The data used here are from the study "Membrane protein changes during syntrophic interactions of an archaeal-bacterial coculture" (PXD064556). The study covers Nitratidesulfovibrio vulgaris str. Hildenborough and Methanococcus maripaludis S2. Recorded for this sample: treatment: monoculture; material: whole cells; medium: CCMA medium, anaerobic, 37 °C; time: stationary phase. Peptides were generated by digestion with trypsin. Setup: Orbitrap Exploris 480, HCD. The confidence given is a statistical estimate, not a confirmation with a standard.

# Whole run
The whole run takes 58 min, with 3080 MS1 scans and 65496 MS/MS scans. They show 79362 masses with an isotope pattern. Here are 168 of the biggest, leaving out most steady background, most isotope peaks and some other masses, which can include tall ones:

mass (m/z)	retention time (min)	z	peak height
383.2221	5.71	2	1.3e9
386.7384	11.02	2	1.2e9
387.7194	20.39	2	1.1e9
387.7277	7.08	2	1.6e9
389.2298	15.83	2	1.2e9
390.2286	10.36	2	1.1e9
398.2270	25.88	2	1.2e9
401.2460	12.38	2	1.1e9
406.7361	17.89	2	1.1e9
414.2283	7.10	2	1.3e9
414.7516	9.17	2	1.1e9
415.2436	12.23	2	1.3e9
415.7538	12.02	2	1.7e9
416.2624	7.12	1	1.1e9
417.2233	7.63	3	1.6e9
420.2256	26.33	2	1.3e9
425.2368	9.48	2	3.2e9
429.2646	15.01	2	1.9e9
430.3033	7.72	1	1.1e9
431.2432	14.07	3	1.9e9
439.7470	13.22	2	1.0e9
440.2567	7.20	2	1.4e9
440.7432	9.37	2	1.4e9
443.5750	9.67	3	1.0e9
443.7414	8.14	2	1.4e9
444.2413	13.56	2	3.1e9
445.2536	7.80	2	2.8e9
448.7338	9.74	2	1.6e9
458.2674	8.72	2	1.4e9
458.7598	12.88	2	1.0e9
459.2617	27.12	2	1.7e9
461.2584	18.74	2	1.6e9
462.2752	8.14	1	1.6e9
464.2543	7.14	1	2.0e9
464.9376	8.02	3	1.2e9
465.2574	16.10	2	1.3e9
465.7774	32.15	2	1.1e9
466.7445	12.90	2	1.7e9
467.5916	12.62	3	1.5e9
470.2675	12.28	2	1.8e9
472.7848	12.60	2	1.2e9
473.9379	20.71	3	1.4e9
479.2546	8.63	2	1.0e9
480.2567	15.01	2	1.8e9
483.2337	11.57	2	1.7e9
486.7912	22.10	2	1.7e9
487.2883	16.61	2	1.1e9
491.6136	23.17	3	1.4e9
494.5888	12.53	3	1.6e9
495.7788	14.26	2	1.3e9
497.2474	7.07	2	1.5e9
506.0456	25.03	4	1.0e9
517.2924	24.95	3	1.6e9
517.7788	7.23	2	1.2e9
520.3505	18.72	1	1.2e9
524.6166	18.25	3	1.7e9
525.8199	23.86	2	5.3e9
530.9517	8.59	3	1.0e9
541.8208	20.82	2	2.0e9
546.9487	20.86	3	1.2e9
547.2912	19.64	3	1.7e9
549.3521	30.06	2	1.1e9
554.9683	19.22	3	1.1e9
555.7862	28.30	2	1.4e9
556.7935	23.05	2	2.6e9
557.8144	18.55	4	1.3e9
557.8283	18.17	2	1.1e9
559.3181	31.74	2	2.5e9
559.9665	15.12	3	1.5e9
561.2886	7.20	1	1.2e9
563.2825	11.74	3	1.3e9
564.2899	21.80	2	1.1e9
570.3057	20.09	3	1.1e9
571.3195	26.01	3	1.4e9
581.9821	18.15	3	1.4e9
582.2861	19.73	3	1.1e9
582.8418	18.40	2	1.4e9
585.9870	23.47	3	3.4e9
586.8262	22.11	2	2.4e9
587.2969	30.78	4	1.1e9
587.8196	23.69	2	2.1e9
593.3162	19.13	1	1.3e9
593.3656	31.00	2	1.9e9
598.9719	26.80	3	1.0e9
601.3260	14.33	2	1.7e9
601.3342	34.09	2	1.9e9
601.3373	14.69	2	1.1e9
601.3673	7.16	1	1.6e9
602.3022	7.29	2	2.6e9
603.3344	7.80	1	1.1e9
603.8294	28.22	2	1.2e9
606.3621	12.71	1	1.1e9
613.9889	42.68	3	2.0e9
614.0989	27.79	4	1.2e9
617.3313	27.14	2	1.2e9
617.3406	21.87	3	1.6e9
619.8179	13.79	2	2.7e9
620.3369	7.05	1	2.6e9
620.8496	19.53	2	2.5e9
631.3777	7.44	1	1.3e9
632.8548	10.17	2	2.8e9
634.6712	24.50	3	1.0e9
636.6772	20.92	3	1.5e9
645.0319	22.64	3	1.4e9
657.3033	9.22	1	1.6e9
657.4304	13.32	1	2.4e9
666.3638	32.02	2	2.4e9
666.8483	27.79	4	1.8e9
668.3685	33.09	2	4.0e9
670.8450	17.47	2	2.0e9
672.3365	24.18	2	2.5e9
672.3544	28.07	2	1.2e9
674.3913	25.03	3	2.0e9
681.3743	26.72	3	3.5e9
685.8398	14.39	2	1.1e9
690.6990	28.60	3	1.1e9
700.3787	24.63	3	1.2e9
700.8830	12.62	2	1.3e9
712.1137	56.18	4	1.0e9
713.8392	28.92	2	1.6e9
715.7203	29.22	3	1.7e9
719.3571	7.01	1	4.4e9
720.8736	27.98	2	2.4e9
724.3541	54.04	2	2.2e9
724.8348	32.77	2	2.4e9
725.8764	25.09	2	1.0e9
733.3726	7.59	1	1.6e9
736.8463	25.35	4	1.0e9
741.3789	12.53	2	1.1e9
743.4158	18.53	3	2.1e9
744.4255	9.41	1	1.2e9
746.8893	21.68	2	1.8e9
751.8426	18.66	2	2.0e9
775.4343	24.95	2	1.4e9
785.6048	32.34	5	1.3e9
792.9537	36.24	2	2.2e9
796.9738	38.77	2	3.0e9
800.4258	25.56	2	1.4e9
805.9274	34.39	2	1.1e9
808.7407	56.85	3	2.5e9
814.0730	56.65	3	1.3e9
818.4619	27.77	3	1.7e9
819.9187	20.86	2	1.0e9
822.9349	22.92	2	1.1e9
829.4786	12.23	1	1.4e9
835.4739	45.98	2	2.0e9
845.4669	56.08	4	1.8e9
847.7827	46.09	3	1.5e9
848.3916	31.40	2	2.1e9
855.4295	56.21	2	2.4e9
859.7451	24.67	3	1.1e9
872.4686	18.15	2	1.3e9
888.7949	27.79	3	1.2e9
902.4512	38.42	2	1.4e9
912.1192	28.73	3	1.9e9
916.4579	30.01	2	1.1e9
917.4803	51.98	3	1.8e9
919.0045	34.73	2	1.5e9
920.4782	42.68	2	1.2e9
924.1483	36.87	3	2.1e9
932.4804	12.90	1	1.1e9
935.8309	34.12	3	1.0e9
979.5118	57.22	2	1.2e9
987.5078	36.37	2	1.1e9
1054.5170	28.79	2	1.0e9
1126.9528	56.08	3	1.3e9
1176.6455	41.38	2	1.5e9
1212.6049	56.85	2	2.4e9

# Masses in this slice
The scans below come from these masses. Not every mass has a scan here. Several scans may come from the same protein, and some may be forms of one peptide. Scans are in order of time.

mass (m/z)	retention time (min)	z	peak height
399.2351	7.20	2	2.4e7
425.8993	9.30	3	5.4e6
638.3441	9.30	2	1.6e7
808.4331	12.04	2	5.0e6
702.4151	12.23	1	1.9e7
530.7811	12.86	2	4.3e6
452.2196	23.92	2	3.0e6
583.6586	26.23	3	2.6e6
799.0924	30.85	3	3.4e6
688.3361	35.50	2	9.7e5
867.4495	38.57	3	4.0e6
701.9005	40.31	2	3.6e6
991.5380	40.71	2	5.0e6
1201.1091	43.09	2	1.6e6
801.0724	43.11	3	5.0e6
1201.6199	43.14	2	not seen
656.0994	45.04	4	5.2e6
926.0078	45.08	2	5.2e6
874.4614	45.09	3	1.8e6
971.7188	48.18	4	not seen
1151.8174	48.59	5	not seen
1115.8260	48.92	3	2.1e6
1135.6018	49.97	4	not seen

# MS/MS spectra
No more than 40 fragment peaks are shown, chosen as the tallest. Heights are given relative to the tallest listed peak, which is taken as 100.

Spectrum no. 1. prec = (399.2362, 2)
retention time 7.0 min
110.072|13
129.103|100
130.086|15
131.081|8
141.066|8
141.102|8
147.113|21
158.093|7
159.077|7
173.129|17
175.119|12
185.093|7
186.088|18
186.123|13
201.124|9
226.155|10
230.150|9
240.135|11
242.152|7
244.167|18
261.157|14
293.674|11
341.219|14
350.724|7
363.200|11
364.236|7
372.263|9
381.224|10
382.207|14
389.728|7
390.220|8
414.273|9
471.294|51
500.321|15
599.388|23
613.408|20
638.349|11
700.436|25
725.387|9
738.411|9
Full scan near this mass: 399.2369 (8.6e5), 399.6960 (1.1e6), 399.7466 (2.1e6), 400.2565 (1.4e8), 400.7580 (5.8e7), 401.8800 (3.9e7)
Candidates: none found

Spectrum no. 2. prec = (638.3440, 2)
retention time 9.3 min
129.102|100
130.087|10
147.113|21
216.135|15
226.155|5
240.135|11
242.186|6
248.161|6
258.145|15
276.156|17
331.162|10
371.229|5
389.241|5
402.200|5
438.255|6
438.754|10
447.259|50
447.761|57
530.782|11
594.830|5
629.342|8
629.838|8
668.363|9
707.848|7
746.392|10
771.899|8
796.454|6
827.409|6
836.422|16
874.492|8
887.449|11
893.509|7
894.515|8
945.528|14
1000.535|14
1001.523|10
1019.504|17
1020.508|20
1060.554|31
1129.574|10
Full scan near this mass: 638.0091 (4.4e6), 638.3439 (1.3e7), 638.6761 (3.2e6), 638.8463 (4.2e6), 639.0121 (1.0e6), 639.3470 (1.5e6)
Candidates: {"SKDAKDELIEK": 0.99}
Identified fragments: y1-H2O at 129.102, y9 at 1060.554, y1 at 147.113, y2 at 276.156, b2 at 216.135, y2-H2O at 258.145, y8 at 945.528, b9 at 1000.535, b8 at 887.449, y9++ at 530.782, y1-NH3 at 130.087, y6 at 746.392, b3 at 331.162, b10 at 1129.574, parent-H2O++ isotope at 629.838, parent-H2O++ at 629.342, y7 at 874.492, y10++ at 594.830, y3 at 389.241, y3-H2O at 371.229, b4 at 402.200

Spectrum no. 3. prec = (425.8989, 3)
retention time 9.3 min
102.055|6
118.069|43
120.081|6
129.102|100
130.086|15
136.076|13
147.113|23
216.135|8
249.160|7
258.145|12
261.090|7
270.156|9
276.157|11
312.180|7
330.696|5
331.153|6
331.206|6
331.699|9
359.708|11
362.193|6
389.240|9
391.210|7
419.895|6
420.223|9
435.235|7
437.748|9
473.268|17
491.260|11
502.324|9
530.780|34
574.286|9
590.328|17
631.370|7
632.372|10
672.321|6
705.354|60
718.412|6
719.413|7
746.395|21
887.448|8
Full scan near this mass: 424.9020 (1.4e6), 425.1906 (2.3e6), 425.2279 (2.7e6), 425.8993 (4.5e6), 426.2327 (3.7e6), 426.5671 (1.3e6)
The same neutral mass as scan 2, in a different charge state and at about the same time. Recurring here: scan 2's b2, b8, y1, y2, y3, y6 and y9++.
Candidates: {"SKDAKDELIEK": 0.99}
Identified fragments: y1-H2O at 129.102, y9++ at 530.780, y1 at 147.113, y6 at 746.395, y8++ at 473.268, y1-NH3 at 130.086, y2-H2O at 258.145, y2 at 276.157, y3 at 389.240, y7++ at 437.748, parent-NH3+++ at 420.223, y4 at 502.324, b2 at 216.135, b8 at 887.448, y5 at 631.370, E immonium at 102.055, parent-H2O+++ at 419.895

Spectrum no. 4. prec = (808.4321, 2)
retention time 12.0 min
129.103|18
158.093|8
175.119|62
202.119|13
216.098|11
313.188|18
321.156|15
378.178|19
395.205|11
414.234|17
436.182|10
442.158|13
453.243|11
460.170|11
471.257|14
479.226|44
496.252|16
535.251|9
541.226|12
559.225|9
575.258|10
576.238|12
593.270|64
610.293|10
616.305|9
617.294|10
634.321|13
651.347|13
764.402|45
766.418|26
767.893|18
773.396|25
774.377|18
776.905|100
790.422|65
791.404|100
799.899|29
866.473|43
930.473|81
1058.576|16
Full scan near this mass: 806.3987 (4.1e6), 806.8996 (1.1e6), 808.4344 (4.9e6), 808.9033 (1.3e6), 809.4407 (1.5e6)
Candidates: unknown

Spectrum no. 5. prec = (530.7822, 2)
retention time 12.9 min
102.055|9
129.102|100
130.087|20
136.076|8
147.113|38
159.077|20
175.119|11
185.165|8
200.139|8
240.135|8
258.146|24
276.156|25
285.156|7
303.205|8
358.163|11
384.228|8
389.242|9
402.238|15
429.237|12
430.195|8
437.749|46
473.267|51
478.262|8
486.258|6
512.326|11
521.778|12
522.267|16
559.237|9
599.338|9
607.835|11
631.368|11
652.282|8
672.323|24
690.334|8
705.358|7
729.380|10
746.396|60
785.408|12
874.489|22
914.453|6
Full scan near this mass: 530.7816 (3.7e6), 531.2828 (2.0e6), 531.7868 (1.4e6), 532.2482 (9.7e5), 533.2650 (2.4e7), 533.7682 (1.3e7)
Compared with scan 2, the neutral mass is about 215.12 Da lighter. Recurring here: that scan's y1, y2, y3, y6 and y7. Shifted by that mass: scan 2's b8 to 672.323 (b6 here), b9 to 785.408 (b7 here), b10 to 914.453 (b8 here).
Candidates: {"DAKDELIEK": 0.99}
Identified fragments: y1-H2O at 129.102, y6 at 746.396, y8++ at 473.267, y7++ at 437.749, y1 at 147.113, y2 at 276.156, b6 at 672.323, y2-H2O at 258.146, y7 at 874.489, a2 at 159.077, y1-NH3 at 130.087, parent-NH3++ at 522.267, b7 at 785.408, parent-H2O++ at 521.778, y7-NH3++ at 429.237, y5 at 631.368, internal-DEL at 358.163, E immonium at 102.055, b5 at 559.237, y3 at 389.242, b4 at 430.195, internal-AK at 200.139, b8 at 914.453, internal-KDEL at 486.258

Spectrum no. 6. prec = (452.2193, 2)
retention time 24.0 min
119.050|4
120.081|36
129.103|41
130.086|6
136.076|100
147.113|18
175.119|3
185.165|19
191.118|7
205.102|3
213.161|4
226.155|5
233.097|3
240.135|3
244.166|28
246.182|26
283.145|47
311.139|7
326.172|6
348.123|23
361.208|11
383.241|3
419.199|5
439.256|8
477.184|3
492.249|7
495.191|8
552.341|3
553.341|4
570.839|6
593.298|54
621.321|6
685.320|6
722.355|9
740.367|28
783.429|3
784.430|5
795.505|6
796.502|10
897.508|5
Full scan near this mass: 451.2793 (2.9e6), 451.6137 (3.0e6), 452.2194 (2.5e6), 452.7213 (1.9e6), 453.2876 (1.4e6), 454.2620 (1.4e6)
Candidates: {"YFTMDVK": 0.99}
Identified fragments: Y immonium at 136.076, y5 at 593.298, a2 at 283.145, y1-H2O at 129.103, F immonium at 120.081, y6 at 740.367, y2 at 246.182, internal-TMD at 348.123, y1 at 147.113, y3 at 361.208, y6-H2O at 722.355, internal-FTMD at 495.191, y4 at 492.249, b2 at 311.139, y1-NH3 at 130.086, internal-TM at 233.097, internal-TM-CO at 205.102

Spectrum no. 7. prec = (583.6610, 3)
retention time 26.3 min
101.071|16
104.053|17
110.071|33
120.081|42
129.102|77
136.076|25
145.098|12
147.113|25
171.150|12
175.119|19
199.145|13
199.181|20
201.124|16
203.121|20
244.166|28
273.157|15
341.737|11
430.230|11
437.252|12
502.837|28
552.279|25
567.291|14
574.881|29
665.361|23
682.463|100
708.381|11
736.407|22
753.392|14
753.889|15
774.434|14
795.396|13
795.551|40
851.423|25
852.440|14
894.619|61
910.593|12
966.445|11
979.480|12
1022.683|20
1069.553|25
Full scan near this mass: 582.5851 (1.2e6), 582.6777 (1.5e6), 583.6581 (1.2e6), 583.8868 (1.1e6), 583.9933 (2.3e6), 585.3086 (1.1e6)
Candidates: {"IIKNTTVQDAIDVYR": 0.98}
Identified fragments: y4 at 552.279, Y immonium at 136.076, y7 at 851.423, y5 at 665.361, y6 at 736.407, a2 at 199.181, y1 at 175.119, Q immonium at 101.071, y13-NH3++ isotope at 753.889, y13-NH3++ at 753.392, y3 at 437.252, y8 at 979.480, internal-TTVQ at 430.230

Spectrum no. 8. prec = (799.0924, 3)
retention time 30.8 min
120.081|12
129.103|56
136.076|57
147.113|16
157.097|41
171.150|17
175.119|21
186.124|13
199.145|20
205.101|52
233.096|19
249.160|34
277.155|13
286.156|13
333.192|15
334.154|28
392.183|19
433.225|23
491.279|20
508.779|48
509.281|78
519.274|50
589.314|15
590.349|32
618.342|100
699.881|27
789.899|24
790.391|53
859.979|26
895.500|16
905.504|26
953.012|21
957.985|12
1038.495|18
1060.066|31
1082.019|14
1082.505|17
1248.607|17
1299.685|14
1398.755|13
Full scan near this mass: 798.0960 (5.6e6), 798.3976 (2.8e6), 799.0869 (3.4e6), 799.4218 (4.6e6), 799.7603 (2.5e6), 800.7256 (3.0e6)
Candidates: {"YLDVDAPYLTEKQQATIIGTR": 0.60, "YLDVDAPYLTEKQQATLIGTR": 0.30}
These differ only by I and L, which have the same mass.
Identified fragments (first sequence): Y immonium at 136.076, a2 at 249.160, y19++ at 1060.066, y15++ at 859.979, y17++ at 953.012, y1 at 175.119, b3 at 392.183, y16++ at 895.500, y3 at 333.192, b2 at 277.155

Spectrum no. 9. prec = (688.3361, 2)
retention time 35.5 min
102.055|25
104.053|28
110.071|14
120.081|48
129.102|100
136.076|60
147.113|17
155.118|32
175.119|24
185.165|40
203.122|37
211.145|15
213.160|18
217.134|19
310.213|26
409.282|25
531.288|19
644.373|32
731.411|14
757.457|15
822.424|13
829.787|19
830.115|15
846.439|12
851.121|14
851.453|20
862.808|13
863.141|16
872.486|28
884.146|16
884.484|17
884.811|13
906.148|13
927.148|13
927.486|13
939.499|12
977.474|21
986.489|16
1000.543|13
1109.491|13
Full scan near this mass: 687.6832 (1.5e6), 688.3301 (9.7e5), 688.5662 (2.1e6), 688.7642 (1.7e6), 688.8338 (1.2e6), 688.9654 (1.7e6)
Candidates: {"MDEQDILNELR": 0.99}
Identified fragments: y5 at 644.373, y7 at 872.486, M immonium at 104.053, E immonium at 102.055, y1 at 175.119, y4 at 531.288, y6 at 757.457, y8 at 1000.543

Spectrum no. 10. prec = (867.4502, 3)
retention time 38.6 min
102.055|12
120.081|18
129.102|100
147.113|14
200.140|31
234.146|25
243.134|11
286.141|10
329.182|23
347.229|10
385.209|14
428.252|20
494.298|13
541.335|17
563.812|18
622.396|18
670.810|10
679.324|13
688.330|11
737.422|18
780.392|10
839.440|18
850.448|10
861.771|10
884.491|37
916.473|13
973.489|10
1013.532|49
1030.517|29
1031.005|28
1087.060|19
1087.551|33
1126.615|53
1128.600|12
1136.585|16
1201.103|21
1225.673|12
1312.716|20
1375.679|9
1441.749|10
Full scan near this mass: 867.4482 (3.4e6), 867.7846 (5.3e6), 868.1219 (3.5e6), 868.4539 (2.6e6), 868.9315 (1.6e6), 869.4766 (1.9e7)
Candidates: {"AKEVLNNFNEESVLEFDKFLSK": 0.99}
Identified fragments: y1-H2O at 129.102, y9 at 1126.615, y8 at 1013.532, y7 at 884.491, b2 at 200.140, y2 at 234.146, b3 at 329.182, y20++ at 1201.103, b4 at 428.252, y11 at 1312.716, F immonium at 120.081, y9++ at 563.812, y6 at 737.422, y5 at 622.396, b5 at 541.335, y19++ at 1136.585, b7++ at 385.209, y1 at 147.113, y4 at 494.298, b12-H2O++ at 679.324, y10 at 1225.673, E immonium at 102.055, b12++ at 688.330, internal-LE at 243.134, y3 at 347.229, y12 at 1441.749, parent-NH3+++ at 861.771, y16++ at 973.489

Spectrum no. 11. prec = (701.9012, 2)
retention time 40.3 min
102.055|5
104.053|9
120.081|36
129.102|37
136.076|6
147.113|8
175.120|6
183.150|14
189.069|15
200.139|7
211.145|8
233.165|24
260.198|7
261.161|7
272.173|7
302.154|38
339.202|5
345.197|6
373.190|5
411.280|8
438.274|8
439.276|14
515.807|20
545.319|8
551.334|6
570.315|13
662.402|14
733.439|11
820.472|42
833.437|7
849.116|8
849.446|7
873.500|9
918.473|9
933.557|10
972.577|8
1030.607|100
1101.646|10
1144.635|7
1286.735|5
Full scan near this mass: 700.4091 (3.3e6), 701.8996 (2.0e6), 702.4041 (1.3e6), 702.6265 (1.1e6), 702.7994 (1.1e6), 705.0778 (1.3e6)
Candidates: {"MGLAPISAGGILFR": 0.99}
Identified fragments: y10 at 1030.607, y8 at 820.472, b3 at 302.154, F immonium at 120.081, internal-LF-CO at 233.165, y10++ at 515.807, b2 at 189.069, y6 at 662.402, internal-PI-CO at 183.150, y7 at 733.439, y11 at 1101.646, y9 at 933.557, M immonium at 104.053, internal-PI at 211.145, internal-LF at 261.161, a4 at 345.197, y1 at 175.120, b4 at 373.190, internal-GLAP at 339.202

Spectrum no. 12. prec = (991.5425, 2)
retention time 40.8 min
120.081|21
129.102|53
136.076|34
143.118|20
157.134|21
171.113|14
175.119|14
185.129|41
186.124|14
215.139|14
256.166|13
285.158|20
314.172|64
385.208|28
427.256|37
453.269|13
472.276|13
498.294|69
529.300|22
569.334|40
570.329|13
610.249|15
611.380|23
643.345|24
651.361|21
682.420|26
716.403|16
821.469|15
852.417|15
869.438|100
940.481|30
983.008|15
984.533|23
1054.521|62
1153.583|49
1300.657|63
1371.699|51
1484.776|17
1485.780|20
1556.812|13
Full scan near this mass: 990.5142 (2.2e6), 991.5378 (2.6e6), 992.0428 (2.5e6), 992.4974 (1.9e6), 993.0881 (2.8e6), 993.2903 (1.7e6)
Candidates: {"AIEIALAFVNAPENGPDLK": 0.99}
Identified fragments: y8 at 869.438, b5 at 498.294, b3 at 314.172, y12 at 1300.657, y10 at 1054.521, y1-H2O at 129.102, y13 at 1371.699, y11 at 1153.583, b2 at 185.129, b4 at 427.256, y9 at 940.481, b7 at 682.420, y6 at 643.345, b6 at 611.380, y5 at 529.300, F immonium at 120.081, a2 at 157.134, internal-VNA at 285.158, y14 isotope at 1485.780, y14 at 1484.776, internal-PENGPD at 610.249, y8-NH3 at 852.417, internal-ALA at 256.166, y4 at 472.276

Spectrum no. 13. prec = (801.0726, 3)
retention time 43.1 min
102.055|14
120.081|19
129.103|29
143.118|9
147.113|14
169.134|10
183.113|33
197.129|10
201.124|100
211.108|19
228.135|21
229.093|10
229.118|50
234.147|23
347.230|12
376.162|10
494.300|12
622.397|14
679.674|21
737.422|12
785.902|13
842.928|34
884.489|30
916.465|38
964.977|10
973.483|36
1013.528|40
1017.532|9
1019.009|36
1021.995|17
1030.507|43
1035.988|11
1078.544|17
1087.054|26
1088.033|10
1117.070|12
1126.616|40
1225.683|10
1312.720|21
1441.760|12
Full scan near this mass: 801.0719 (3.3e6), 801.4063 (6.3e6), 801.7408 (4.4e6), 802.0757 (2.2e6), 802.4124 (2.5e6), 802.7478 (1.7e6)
Against scan 10, the neutral mass is about 199.13 Da lighter. The peaks in common include that scan's y6, y7, y8, y9, y10, y11, y12 and y16++. Shifted by that mass: scan 10's b4 to 229.118 (b2 here).
Candidates: {"EVLNNFNEESVLEFDKFLSK": 0.99}
Identified fragments: a2 at 201.124, b2 at 229.118, y17++ at 1030.507, y8 at 1013.528, y9 at 1126.616, y15++ at 916.465, y16++ at 973.483, y14++ at 842.928, y7 at 884.489, y1-H2O at 129.103, y18++ at 1087.054, y2 at 234.147, internal-LN at 228.135, y11 at 1312.720, F immonium at 120.081, b2-H2O at 211.108, y17-NH3++ at 1021.995, y18-NH3++ at 1078.544, y1 at 147.113, y5 at 622.397, a1 at 102.055, y13++ at 785.902, y4 at 494.300, y12 at 1441.760, y6 at 737.422, y3 at 347.230, internal-NN at 229.093, y10 at 1225.683, y16-NH3++ at 964.977, internal-NNF at 376.162

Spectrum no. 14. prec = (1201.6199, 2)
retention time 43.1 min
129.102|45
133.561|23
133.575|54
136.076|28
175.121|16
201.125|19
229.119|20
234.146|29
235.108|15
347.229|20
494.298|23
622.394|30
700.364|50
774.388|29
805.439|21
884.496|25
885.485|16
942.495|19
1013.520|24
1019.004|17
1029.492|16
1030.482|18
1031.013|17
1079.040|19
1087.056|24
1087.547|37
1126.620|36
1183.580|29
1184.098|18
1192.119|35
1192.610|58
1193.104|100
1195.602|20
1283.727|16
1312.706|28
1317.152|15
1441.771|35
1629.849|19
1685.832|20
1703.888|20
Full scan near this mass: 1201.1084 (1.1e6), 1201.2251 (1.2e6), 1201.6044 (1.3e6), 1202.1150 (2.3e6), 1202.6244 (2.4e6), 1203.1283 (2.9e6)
Relative to scan 13, this peptide measures about 1.03 Da heavier. Recurring here: scan 13's y3, y4, y5, y7, y8, y9, y11 and y12. Shifted by that mass, divided by the ion's charge: that scan's y17++ to 1031.013, y18++ to 1087.547.
Candidates: {"EVLNNFN[Deamidated]EESVLEFDKFLSK": 0.60, "EVLNNFNEESVLEFDKFLSK via the M+1 peak": 0.20, "EVLN[Deamidated]NFNEESVLEFDKFLSK": 0.05, "other": 0.15}
Either deamidation, or the instrument picked a heavier isotope.
Identified fragments (first sequence): parent-H2O++ isotope at 1193.104, parent-H2O++ at 1192.610, y1-H2O at 129.102, y18++ at 1087.547, y9 at 1126.620, y12 at 1441.771, y5 at 622.394, y2 at 234.146, y11 at 1312.706, y7 at 884.496, y8 at 1013.520, y4 at 494.298, y3 at 347.229, y14 at 1685.832, b2 at 229.119, a2 at 201.125, y18-NH3++ at 1079.040, y17++ at 1031.013

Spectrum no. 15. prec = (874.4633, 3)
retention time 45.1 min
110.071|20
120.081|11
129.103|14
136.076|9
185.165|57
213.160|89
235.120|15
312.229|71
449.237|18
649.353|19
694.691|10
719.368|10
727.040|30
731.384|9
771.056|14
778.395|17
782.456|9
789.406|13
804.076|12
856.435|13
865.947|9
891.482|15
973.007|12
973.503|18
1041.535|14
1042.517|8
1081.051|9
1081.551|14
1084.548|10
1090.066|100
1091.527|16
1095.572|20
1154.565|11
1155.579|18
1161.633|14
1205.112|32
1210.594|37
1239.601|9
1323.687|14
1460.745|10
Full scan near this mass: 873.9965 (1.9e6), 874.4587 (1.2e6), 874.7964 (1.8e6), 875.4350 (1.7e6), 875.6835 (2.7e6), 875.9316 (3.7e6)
Candidates: {"IVVMPHLEIEHIDGFLESLSNTK": 0.99}
Identified fragments: y19++ at 1090.066, b2 at 213.160, b3 at 312.229, a2 at 185.165, y11 at 1210.594, y21++ at 1205.112, y10 at 1095.572, H immonium at 110.071, y6 at 649.353, y17++ isotope at 973.503, y4 at 449.237, y20++ at 1155.579, y7 at 778.395, internal-PH at 235.120, y8 at 891.482, b10 at 1161.633, y12 at 1323.687, y18++ at 1041.535, y1-H2O at 129.103, y19-NH3++ at 1081.551, y17++ at 973.007, F immonium at 120.081, y13 at 1460.745, y19-H2O++ at 1081.051, b15++ at 865.947

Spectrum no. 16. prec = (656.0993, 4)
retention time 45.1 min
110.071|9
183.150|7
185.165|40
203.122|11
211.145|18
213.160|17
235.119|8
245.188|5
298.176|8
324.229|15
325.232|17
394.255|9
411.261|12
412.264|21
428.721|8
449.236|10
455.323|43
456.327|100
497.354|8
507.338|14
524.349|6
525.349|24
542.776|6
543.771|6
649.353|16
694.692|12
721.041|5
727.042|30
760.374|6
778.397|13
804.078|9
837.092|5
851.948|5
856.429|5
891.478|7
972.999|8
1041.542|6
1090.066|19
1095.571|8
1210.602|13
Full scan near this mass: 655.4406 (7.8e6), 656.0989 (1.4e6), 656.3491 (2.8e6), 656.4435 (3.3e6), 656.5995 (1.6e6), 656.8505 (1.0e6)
The same neutral mass as scan 15, at another charge and at about the same time. The peaks in common include that scan's y6, y7, y8, y10, y11, y17++, y18++ and y19++.
Candidates: {"IVVMPHLEIEHIDGFLESLSNTK": 0.99}
Identified fragments: a2 at 185.165, y19+++ at 727.042, y19++ at 1090.066, b2 at 213.160, y6 at 649.353, y11 at 1210.602, y7 at 778.397, y18+++ at 694.692, y4 at 449.236, H immonium at 110.071, y17++ at 972.999, y10 at 1095.571, y8 at 891.478, y18++ at 1041.542, y15++ at 851.948

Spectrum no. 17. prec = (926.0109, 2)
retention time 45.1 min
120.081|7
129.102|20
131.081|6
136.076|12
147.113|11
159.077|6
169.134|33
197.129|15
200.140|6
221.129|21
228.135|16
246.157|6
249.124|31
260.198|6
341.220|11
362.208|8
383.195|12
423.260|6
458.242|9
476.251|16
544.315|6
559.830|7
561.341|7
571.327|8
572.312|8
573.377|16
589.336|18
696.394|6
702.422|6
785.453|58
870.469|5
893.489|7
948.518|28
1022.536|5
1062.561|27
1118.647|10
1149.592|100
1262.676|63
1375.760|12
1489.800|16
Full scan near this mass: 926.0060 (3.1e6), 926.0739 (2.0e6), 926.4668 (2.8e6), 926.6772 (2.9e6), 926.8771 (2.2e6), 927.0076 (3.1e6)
Candidates: {"TFINLLSNYPDTLIAR": 0.99}
Identified fragments: y10 at 1149.592, y11 at 1262.676, y7 at 785.453, b2 at 249.124, y8 at 948.518, y9 at 1062.561, a2 at 221.129, b5 at 589.336, b4 at 476.251, y13 at 1489.800, internal-IN at 228.135, y5 at 573.377, Y immonium at 136.076, y12 at 1375.760, internal-INL at 341.220, b4-H2O at 458.242, b5-H2O at 571.327, b5-NH3 at 572.312, b3 at 362.208, a5 at 561.341, F immonium at 120.081, y2 at 246.157, b6 at 702.422, internal-IN-CO at 200.140

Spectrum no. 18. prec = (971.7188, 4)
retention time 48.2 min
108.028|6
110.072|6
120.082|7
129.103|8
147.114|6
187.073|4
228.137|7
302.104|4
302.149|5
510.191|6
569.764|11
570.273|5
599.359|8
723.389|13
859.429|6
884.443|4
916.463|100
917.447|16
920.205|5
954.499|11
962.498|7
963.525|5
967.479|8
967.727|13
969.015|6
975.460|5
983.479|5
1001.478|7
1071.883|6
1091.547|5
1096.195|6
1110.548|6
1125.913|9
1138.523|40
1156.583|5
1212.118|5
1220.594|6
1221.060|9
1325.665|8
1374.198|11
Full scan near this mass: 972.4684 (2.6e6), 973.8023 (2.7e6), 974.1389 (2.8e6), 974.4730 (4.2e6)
Candidates: no confident match

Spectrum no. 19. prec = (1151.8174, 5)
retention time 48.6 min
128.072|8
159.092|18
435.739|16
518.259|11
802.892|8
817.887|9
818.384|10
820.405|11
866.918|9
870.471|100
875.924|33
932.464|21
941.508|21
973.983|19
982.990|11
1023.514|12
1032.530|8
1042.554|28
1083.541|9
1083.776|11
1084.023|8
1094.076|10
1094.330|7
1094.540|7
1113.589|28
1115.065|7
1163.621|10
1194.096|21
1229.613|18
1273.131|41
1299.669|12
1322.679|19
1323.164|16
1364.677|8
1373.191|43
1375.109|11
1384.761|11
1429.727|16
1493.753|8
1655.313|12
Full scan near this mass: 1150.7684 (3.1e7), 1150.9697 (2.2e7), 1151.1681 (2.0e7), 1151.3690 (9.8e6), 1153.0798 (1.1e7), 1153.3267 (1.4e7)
Candidates: no reliable match

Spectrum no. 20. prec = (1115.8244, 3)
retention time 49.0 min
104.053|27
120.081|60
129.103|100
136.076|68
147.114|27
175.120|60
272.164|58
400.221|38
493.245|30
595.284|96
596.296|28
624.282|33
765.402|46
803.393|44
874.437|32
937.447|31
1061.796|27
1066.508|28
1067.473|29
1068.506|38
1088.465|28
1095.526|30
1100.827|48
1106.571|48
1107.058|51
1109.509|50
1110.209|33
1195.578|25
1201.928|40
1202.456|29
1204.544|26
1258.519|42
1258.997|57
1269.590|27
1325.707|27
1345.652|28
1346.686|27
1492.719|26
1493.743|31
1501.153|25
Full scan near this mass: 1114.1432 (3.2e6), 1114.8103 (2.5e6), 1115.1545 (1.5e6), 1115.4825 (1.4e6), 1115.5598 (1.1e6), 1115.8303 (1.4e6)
Candidates: unassigned

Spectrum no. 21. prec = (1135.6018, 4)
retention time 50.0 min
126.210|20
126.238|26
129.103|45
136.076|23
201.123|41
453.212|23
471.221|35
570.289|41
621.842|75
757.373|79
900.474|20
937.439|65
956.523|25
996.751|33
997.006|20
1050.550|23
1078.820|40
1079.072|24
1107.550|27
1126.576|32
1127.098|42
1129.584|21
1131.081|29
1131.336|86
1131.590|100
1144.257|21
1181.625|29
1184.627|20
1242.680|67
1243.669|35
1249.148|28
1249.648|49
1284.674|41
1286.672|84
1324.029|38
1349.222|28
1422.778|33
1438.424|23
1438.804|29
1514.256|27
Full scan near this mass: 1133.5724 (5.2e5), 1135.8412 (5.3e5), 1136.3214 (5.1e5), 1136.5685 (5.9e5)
Candidates: no reliable match

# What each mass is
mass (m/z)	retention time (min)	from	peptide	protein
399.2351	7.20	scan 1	unknown	-
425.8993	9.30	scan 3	SKDAKDELIEK	Triphosphoribosyl-dephospho-CoA synthetase related protein (Q6M0Q6)
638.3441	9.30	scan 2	SKDAKDELIEK	Triphosphoribosyl-dephospho-CoA synthetase related protein (Q6M0Q6)
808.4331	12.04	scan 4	unknown	-
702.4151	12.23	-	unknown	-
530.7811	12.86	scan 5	DAKDELIEK	Triphosphoribosyl-dephospho-CoA synthetase related protein (Q6M0Q6)
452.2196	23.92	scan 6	YFTMDVK	mfnA
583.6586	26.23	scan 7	IIKNTTVQDAIDVYR	Triphosphoribosyl-dephospho-CoA synthetase related protein (Q6M0Q6)
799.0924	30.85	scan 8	YLDVDAPYLTEKQQATIIGTR (I or L uncertain)	mfnA
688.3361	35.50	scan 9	MDEQDILNELR	mfnA
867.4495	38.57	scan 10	AKEVLNNFNEESVLEFDKFLSK	Triphosphoribosyl-dephospho-CoA synthetase related protein (Q6M0Q6)
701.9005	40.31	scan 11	MGLAPISAGGILFR	mfnA
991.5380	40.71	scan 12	AIEIALAFVNAPENGPDLK	Triphosphoribosyl-dephospho-CoA synthetase related protein (Q6M0Q6)
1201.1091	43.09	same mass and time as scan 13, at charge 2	EVLNNFNEESVLEFDKFLSK	Triphosphoribosyl-dephospho-CoA synthetase related protein (Q6M0Q6)
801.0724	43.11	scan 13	EVLNNFNEESVLEFDKFLSK	Triphosphoribosyl-dephospho-CoA synthetase related protein (Q6M0Q6)
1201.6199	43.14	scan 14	EVLNNFN[Deamidated]EESVLEFDKFLSK (uncertain)	Triphosphoribosyl-dephospho-CoA synthetase related protein (Q6M0Q6)
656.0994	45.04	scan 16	IVVMPHLEIEHIDGFLESLSNTK	mfnA
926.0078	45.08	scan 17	TFINLLSNYPDTLIAR	Triphosphoribosyl-dephospho-CoA synthetase related protein (Q6M0Q6)
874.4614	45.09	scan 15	IVVMPHLEIEHIDGFLESLSNTK	mfnA
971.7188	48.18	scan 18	unknown	-
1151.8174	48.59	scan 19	unknown	-
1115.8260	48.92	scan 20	unknown	-
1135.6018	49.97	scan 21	unknown	-

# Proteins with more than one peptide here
- Scans 2, 3, 5, 7, 10, 12, 13, 14 and 17: 7 peptides of Triphosphoribosyl-dephospho-CoA synthetase related protein (MMP0213, Q6M0Q6). These scans cover residues 113-157, 209-224 and 238-259 of its 293 residues.
- Scans 6, 8, 9, 11, 15 and 16: 5 peptides of Probable L-tyrosine/L-aspartate decarboxylase (mfnA, Q6M0Y7). These scans cover residues 1-11, 139-145, 234-247, 254-274 and 360-382 of its 384 residues.